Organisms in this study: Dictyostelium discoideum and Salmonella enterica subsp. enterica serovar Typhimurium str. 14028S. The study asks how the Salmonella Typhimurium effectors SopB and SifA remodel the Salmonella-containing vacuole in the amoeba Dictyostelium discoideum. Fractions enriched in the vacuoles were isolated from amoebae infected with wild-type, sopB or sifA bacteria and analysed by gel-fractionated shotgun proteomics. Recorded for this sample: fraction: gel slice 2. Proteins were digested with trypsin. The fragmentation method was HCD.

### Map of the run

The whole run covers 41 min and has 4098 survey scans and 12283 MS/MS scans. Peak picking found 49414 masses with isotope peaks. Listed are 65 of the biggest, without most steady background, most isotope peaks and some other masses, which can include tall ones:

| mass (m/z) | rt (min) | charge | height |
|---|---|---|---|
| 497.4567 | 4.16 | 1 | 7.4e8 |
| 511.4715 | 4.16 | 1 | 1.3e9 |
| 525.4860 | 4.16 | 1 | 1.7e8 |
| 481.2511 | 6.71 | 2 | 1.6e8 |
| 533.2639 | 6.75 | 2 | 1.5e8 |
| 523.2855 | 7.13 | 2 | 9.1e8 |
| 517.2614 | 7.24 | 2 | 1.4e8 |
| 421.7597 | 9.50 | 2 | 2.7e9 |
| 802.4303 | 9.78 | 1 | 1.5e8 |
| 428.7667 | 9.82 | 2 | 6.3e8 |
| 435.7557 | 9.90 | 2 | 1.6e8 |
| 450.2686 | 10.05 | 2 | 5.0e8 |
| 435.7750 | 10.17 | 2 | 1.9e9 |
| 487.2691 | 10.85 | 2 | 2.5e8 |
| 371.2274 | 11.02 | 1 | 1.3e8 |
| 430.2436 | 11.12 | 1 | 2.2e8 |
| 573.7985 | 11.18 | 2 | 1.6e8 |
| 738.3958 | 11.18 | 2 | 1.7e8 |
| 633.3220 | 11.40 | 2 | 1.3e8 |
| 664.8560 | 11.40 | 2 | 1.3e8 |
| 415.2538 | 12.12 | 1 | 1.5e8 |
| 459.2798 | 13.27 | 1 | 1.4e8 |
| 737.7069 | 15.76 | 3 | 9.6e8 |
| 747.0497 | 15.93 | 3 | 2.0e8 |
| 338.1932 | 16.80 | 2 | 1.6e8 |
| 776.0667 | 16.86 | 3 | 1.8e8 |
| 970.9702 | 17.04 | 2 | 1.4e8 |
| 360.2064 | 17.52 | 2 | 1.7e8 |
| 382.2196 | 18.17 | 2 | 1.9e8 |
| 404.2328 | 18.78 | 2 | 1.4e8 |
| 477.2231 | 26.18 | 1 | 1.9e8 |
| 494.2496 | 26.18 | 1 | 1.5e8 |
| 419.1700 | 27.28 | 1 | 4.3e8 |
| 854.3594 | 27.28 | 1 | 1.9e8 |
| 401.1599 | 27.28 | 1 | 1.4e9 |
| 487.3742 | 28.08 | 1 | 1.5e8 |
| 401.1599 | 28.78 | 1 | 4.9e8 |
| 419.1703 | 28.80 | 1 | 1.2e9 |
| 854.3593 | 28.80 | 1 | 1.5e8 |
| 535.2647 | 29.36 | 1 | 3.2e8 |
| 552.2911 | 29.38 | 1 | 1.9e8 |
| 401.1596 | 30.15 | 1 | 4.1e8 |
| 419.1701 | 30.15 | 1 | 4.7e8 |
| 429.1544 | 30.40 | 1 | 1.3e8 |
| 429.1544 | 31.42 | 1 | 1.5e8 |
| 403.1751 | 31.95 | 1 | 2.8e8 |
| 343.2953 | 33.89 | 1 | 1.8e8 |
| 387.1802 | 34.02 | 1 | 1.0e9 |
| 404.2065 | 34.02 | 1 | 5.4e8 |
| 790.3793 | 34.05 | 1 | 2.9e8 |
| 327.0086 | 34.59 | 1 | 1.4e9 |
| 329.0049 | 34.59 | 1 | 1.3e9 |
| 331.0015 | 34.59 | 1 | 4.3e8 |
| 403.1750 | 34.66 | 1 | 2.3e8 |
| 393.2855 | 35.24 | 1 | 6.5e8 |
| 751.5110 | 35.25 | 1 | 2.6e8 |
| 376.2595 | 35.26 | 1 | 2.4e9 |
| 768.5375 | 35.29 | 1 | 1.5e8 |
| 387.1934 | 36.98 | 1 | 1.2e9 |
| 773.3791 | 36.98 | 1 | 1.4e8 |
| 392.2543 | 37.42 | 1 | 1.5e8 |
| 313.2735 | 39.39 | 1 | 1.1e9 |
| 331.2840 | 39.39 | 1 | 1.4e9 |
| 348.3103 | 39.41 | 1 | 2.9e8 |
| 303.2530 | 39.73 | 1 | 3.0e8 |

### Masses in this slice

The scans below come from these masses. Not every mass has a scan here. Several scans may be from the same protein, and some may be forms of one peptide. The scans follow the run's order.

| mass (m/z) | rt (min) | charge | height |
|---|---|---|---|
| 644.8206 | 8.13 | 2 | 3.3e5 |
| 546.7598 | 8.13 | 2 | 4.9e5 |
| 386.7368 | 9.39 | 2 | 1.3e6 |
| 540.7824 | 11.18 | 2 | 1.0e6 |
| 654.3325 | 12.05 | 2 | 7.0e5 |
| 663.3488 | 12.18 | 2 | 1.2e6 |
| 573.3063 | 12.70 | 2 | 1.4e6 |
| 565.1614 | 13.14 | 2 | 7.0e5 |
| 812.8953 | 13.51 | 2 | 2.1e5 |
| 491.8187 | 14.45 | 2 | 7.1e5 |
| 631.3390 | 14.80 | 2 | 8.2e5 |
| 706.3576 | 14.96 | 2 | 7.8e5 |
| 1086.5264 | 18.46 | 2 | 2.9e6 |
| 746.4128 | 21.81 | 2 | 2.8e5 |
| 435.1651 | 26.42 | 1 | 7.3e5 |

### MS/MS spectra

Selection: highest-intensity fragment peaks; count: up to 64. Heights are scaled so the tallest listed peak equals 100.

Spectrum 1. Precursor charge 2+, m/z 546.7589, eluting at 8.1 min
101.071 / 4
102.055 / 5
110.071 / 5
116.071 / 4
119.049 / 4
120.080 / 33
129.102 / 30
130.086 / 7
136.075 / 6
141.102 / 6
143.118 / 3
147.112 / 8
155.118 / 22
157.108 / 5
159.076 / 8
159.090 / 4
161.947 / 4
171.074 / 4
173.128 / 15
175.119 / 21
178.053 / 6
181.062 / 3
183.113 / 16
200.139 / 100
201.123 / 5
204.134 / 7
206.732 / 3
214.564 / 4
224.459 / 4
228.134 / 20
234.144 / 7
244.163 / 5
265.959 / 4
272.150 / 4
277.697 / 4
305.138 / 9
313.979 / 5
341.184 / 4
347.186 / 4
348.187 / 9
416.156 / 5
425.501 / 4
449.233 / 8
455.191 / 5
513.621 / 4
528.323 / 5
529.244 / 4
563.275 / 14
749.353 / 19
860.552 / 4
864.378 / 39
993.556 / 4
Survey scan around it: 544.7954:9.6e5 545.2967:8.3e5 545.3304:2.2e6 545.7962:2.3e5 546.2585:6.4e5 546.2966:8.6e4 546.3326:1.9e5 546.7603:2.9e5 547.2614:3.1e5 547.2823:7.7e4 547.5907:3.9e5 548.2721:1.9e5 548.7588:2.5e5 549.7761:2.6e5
Top candidate: NIDWNTNSK as its M+1 isotope [0.99]
Protein: Uncharacterized protein (DDB_G0285359, Q54NB5)
Identified fragments:
- a2, 200.139
- y7, 864.378
- y1-H2O, 129.102
- b2, 228.134
- y6, 749.353
- y5, 563.275
- y3, 348.187
- y1, 147.112
- y4, 449.233
- y1-NH3, 130.086
- y2, 234.144
- internal DWN, 416.156
- b4, 529.244
- imm. W, 159.090

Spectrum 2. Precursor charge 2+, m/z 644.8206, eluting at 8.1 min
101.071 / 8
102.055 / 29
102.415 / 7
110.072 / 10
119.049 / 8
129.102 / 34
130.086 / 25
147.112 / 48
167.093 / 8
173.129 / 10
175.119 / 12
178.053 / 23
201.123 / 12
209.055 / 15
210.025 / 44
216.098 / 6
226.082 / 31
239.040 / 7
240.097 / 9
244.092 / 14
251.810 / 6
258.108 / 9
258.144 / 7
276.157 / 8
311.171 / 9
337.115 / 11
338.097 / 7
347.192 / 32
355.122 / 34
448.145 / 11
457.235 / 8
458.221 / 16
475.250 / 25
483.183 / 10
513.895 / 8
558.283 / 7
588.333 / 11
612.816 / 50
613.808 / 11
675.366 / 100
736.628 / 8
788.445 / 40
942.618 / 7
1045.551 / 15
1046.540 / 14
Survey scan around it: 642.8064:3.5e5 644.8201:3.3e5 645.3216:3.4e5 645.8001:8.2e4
Top candidate: ENEQLSIQAEK [0.99]
Protein: Formin-A (forA, Q54WH2)
Identified fragments:
- y6, 675.366
- y1, 147.112
- y7, 788.445
- b3-H2O, 355.122
- y1-H2O, 129.102
- y3, 347.192
- b2-H2O, 226.082
- a1, 102.055
- y1-NH3, 130.086
- y4, 475.250
- y4-NH3, 458.221
- y9, 1045.551
- b2, 244.092
- internal LS, 201.123
- y5, 588.333
- b4-H2O, 483.183
- internal LS-CO, 173.129
- internal EQ-H2O, 240.097
- internal EQ, 258.108
- imm. Q, 101.071
- y2, 276.157
- y4-H2O, 457.235
- y2-H2O, 258.144
- a2, 216.098

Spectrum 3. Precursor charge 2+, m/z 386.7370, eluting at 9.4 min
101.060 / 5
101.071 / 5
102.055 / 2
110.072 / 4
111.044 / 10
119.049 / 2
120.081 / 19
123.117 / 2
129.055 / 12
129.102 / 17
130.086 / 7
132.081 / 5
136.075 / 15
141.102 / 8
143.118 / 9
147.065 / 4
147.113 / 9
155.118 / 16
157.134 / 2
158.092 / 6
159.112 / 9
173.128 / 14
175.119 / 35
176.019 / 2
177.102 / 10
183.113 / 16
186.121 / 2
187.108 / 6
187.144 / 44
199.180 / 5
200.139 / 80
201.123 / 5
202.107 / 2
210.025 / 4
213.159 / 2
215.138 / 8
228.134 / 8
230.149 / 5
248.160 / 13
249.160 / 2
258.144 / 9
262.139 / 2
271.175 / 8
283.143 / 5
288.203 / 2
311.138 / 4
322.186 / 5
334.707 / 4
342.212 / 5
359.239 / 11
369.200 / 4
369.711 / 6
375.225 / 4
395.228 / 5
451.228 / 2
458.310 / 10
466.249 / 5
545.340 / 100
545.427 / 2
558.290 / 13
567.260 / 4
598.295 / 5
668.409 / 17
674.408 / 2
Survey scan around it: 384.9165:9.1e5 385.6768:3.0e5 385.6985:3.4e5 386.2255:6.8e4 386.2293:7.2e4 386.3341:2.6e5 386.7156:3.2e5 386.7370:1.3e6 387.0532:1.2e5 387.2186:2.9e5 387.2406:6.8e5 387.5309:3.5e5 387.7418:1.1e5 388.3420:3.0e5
Top candidate: NISVALR [0.85]
Protein: Formin-A (forA, Q54WH2)
Identified fragments:
- y5, 545.340
- a2, 200.139
- y1, 175.119
- y3, 359.239
- y4, 458.310
- internal SVA, 258.144
- b2, 228.134
- y2-NH3, 271.175
- y1-NH3, 158.092
- y3-NH3, 342.212
- y2, 288.203

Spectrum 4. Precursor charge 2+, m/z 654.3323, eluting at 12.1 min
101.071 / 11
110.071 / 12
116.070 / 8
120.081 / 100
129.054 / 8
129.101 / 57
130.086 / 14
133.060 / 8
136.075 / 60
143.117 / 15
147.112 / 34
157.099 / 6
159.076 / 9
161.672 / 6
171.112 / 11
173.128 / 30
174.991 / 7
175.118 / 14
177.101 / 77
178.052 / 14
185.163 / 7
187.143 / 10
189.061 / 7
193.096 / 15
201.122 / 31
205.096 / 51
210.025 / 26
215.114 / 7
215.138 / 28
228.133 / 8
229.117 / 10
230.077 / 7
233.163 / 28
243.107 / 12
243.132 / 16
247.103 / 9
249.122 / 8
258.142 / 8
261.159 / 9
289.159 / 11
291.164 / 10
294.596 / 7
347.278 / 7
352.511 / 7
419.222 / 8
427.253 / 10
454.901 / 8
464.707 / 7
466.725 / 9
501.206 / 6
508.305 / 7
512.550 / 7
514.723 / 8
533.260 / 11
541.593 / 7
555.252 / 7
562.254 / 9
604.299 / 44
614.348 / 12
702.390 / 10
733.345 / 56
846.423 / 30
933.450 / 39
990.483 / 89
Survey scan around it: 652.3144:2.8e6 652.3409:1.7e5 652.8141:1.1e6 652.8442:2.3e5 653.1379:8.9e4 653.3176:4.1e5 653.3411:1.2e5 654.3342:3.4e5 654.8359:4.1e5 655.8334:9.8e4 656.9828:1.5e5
Top candidate: GFLGSIEANQGSK [0.99]
Protein: Probable DNA topoisomerase 2 (top2, Q55BP5)
Identified fragments:
- imm. F, 120.081
- y10, 990.483
- a2, 177.101
- y1-H2O, 129.101
- y7, 733.345
- b2, 205.096
- y6, 604.299
- y9, 933.450
- y1, 147.112
- internal SI, 201.122
- y8, 846.423
- internal SI-CO, 173.128
- internal IE-CO, 215.138
- internal FL-CO, 233.163
- internal IE, 243.132
- internal LG-CO, 143.117
- y1-NH3, 130.086
- internal NQ, 243.107
- internal LG, 171.112
- y5, 533.260
- imm. Q, 101.071
- y3, 291.164
- internal FL, 261.159
- internal LGS, 258.142
- y4, 419.222
- internal NQ-CO, 215.114

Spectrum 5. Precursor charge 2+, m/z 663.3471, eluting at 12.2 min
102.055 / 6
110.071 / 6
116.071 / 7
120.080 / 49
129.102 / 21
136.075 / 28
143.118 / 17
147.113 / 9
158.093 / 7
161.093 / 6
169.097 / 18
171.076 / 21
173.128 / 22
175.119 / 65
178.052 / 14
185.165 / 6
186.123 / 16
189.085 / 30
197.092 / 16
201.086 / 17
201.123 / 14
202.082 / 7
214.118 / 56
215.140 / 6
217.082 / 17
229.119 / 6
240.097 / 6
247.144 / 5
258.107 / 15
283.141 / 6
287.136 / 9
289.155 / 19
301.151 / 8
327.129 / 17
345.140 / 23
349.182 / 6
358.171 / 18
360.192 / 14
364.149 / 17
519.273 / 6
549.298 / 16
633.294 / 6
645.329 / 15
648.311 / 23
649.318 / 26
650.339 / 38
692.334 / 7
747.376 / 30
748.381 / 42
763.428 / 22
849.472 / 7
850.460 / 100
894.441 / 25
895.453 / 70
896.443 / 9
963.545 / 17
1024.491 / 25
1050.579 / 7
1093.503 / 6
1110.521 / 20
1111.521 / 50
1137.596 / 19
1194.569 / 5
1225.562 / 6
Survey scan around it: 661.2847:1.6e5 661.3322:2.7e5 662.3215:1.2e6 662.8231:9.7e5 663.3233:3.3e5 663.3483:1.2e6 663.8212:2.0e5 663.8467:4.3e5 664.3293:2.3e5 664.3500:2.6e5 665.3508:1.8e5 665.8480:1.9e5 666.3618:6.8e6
Top candidate: STSSISLTSLSSR [0.99]
Protein: RGS domain-containing protein (DDB_G0273033, Q556I3)
Identified fragments:
- y8, 850.460
- y1, 175.119
- y6, 650.339
- b2, 189.085
- b4-H2O, 345.140
- y7, 763.428
- b2-H2O, 171.076
- y11, 1137.596
- y9, 963.545
- y5, 549.298
- b3-H2O, 258.107
- y1-NH3, 158.093
- y10, 1050.579
- y3, 349.182
- a2, 161.093

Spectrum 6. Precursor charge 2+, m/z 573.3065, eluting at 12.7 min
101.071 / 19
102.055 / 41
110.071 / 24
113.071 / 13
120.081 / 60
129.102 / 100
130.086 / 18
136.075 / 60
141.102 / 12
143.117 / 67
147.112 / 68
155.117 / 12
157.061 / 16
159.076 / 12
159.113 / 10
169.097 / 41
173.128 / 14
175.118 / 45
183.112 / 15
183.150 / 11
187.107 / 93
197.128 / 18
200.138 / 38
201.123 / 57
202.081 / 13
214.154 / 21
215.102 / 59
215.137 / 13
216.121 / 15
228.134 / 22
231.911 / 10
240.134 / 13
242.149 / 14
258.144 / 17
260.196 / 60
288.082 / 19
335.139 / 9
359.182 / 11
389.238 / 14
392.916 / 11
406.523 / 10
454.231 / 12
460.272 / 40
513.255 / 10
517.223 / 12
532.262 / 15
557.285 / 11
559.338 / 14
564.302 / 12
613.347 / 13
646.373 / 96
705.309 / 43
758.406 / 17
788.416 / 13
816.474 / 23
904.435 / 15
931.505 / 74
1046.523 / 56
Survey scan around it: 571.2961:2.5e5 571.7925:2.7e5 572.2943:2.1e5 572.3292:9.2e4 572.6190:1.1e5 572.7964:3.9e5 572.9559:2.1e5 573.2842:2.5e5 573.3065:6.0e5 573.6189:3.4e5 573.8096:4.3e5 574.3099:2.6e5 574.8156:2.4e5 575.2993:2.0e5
Top candidate: VDDGLSVAELK [0.99]
Protein: Formin-A (forA, Q54WH2)
Identified fragments:
- y1-H2O, 129.102
- y6, 646.373
- a2, 187.107
- y9, 931.505
- y1, 147.112
- y2, 260.196
- b2, 215.102
- y10, 1046.523
- imm. E, 102.055
- y4, 460.272
- y8, 816.474
- internal DDG, 288.082
- y1-NH3, 130.086
- internal GLS, 258.144
- y5, 559.338
- y3, 389.238
- internal GLS-H2O, 240.134
- p-H2O++, 564.302

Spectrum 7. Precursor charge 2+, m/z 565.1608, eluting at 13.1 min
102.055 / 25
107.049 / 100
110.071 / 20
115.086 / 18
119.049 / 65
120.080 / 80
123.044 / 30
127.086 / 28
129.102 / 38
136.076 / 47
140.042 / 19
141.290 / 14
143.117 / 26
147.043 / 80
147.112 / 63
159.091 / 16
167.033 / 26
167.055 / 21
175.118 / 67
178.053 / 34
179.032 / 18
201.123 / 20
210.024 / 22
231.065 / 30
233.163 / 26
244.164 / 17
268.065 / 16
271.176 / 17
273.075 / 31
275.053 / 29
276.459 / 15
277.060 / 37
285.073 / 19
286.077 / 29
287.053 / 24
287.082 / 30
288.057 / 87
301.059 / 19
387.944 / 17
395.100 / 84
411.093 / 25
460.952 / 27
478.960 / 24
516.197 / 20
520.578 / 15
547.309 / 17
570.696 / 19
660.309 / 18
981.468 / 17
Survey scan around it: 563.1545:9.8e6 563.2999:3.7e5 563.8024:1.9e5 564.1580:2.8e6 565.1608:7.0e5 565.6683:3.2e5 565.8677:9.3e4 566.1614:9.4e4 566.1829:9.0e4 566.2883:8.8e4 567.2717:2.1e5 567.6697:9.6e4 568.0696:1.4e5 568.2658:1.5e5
Top candidate: no confident match

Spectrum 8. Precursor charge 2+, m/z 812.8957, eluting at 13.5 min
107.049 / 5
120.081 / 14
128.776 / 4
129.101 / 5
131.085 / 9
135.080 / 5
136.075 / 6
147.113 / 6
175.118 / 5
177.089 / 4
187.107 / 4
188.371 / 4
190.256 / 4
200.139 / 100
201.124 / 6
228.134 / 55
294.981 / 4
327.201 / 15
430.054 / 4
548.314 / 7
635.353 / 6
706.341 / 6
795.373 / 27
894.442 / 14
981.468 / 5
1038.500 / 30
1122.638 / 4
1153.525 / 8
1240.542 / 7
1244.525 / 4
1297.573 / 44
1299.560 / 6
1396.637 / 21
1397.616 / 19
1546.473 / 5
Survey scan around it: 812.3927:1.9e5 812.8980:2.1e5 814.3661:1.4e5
Top candidate: NIVGSDGSVC(+57.02)SPYLR as its M+1 isotope [0.99]
Protein: Formin-A (forA, Q54WH2)
Identified fragments:
- a2, 200.139
- b2, 228.134
- y12, 1297.573
- y9, 1038.500
- y6, 795.373
- y13, 1396.637
- b3, 327.201
- y7, 894.442
- y10, 1153.525
- y11, 1240.542
- y4, 548.314
- y5, 635.353
- imm. Y, 136.075
- y1, 175.118
- y8, 981.468
- internal SV, 187.107

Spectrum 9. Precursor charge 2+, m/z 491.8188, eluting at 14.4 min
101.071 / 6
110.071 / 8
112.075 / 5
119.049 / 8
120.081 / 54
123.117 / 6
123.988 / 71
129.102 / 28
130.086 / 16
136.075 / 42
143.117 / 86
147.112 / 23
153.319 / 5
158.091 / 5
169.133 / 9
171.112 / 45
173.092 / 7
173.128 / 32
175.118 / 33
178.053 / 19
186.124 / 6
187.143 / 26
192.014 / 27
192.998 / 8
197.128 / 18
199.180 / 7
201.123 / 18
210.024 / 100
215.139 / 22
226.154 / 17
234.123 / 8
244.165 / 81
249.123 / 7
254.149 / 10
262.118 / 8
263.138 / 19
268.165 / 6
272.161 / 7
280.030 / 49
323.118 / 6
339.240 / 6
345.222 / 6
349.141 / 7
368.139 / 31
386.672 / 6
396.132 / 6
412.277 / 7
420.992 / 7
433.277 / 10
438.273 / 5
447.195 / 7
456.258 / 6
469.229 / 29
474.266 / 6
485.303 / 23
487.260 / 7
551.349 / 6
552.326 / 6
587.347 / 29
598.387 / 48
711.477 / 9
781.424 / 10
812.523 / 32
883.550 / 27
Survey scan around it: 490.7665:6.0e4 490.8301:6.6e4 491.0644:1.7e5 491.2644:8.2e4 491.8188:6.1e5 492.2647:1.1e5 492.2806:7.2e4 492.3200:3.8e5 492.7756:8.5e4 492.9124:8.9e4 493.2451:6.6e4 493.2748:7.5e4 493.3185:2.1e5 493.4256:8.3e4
Top candidate: VATLLAGLPK [0.99]
Protein: acetyl-CoA C-acyltransferase (DDB_G0274339, Q86IY4)
Identified fragments:
- a2, 143.117
- y2, 244.165
- y6, 598.387
- b2, 171.112
- y8, 812.523
- y1-H2O, 129.102
- y9, 883.550
- y1, 147.112
- y5, 485.303
- y2-H2O, 226.154
- y1-NH3, 130.086
- y9-H2O++, 433.277
- b3-H2O, 254.149
- y7, 711.477
- b3, 272.161
- y3-H2O, 339.240
- internal GLP, 268.165
- b6-H2O, 551.349

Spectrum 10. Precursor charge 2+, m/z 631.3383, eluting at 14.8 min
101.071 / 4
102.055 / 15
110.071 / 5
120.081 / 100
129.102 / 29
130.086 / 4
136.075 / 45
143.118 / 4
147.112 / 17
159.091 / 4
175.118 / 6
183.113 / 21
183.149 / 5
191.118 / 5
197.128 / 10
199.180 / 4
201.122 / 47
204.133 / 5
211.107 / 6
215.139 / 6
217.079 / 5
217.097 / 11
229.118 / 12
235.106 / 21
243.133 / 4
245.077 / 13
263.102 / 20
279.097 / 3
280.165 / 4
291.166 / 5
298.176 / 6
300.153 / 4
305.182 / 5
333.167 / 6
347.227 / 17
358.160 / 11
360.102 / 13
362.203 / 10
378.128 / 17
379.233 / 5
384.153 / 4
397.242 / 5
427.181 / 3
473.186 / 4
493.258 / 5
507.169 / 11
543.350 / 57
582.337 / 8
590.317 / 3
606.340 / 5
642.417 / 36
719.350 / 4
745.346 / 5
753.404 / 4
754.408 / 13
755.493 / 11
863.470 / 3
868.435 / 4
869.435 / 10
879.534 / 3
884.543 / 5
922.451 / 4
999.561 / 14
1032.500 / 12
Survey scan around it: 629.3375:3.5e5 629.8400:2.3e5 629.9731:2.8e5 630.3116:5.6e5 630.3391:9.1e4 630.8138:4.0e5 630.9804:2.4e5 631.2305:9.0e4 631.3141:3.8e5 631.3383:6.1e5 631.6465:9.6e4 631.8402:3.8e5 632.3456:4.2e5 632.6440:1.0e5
Top candidate: FDDEIVPVTVK [0.99]
Protein: acetyl-CoA C-acyltransferase (DDB_G0274339, Q86IY4)
Identified fragments:
- imm. F, 120.081
- y5, 543.350
- internal VT, 201.122
- y6, 642.417
- y1-H2O, 129.102
- a2, 235.106
- internal VT-H2O, 183.113
- b2, 263.102
- b3, 378.128
- y3, 347.227
- y1, 147.112
- imm. E, 102.055
- y9, 999.561
- internal DE, 245.077
- internal DDE, 360.102
- y7, 755.493
- b4, 507.169
- internal DEI, 358.160
- internal VP, 197.128
- internal EI-CO, 215.139
- internal PVT, 298.176
- y8, 884.543
- internal DE-CO, 217.079
- internal VPVT, 397.242
- y1-NH3, 130.086
- internal DDEI, 473.186
- internal EI, 243.133
- internal PVT-H2O, 280.165
Likely also present: EVYDFLSTSAK (2+, m/z 630.31): b2 229.118, y3 305.182, y5 493.258, y6 606.340, y8 868.435

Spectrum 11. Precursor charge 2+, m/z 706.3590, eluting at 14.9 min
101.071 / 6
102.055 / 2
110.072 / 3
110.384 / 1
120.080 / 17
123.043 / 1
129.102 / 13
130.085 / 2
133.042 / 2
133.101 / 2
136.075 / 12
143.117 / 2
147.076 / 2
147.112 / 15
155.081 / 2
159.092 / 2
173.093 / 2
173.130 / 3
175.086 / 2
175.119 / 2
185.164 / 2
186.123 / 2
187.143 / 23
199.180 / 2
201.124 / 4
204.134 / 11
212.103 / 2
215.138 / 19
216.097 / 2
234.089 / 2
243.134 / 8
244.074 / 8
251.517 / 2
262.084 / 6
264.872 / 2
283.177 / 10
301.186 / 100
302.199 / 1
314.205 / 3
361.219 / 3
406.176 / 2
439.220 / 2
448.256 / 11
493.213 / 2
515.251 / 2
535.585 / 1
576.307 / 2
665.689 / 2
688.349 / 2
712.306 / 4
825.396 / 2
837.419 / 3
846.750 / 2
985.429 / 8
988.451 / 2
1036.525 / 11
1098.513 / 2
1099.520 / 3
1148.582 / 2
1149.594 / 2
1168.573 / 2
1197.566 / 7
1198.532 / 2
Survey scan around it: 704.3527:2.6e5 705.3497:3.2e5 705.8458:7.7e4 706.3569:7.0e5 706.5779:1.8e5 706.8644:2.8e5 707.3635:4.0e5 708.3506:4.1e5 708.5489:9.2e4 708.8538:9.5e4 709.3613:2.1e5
Top candidate: TIVLC(+57.02)LGSEYEK [0.99]
Protein: Formin-A (forA, Q54WH2)
Identified fragments:
- a2, 187.143
- b2, 215.138
- y1, 147.112
- y1-H2O, 129.102
- imm. Y, 136.075
- y8, 985.429
- y10, 1197.566
- y6, 712.306
- b3, 314.205
- y9 iso1, 1099.520
- imm. C(cam), 133.042
- y9, 1098.513
- y7, 825.396
- y1-NH3, 130.085
- imm. E, 102.055
- y8++, 493.213
- y3, 439.220

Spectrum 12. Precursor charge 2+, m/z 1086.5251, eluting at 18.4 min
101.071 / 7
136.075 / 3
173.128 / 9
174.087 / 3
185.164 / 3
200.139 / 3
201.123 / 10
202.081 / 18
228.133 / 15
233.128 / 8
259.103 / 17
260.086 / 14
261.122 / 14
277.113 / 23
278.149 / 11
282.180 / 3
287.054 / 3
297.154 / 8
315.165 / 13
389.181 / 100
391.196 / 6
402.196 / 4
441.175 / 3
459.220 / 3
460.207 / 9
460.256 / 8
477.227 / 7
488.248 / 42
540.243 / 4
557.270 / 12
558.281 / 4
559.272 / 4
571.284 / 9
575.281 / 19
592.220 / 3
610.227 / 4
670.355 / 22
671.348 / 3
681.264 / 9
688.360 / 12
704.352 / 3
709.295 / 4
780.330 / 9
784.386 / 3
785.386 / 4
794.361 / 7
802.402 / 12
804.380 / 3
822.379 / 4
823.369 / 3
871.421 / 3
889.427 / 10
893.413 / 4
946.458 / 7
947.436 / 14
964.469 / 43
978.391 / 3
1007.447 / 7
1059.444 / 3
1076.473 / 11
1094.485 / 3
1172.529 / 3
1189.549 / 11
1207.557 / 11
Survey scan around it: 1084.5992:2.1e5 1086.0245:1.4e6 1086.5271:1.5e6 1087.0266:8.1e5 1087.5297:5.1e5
Top candidate: not identified

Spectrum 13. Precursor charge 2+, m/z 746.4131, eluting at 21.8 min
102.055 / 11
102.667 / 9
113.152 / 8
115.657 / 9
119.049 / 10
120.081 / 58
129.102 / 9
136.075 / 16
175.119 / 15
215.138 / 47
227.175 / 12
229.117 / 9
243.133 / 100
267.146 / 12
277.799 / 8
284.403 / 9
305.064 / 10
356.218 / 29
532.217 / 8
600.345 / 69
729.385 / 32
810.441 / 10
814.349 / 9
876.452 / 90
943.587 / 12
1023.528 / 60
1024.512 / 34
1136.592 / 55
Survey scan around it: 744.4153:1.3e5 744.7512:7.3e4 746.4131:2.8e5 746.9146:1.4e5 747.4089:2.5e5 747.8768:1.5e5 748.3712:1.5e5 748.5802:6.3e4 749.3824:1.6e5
Top candidate: ELILFFEPTLNR [0.99]
Protein: MAP kinase phosphatase (mkpA, Q9GV71)
Identified fragments:
- b2, 243.133
- y7, 876.452
- y5, 600.345
- y8, 1023.528
- imm. F, 120.081
- y9, 1136.592
- a2, 215.138
- y6, 729.385
- b3, 356.218
- y1, 175.119
- internal LI, 227.175
- a1, 102.055

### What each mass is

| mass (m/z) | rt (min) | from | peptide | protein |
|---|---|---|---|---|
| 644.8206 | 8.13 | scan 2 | ENEQLSIQAEK | forA |
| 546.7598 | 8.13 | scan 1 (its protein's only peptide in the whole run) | NIDWNTNSK as its M+1 isotope | Uncharacterized protein (Q54NB5) (rests on one peptide) |
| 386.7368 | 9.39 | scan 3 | NISVALR | forA |
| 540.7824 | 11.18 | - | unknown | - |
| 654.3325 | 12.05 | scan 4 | GFLGSIEANQGSK | top2 |
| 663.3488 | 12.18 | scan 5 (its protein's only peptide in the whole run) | STSSISLTSLSSR | RGS domain-containing protein (Q556I3) (rests on one peptide) |
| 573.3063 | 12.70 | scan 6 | VDDGLSVAELK | forA |
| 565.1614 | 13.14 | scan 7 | unknown | - |
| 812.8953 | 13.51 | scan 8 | NIVGSDGSVC(+57.02)SPYLR as its M+1 isotope | forA |
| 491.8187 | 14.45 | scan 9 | VATLLAGLPK | acetyl-CoA C-acyltransferase (Q86IY4) |
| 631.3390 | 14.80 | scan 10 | FDDEIVPVTVK | acetyl-CoA C-acyltransferase (Q86IY4) |
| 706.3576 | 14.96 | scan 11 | TIVLC(+57.02)LGSEYEK | forA |
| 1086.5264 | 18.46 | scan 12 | unknown | - |
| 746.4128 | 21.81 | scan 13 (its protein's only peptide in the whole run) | ELILFFEPTLNR | mkpA (rests on one peptide) |
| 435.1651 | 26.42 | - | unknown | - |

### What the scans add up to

- Scans 2, 3, 6, 8 and 11: 5 peptides of Formin-A (forA, Q54WH2). These scans cover residues 17-31, 236-253, 322-333 and 1135-1145 of its 1218 residues.
- Scans 9 and 10: 2 peptides of acetyl-CoA C-acyltransferase (DDB_G0274339, Q86IY4). These scans cover residues 101-110 and 217-227 of its 416 residues.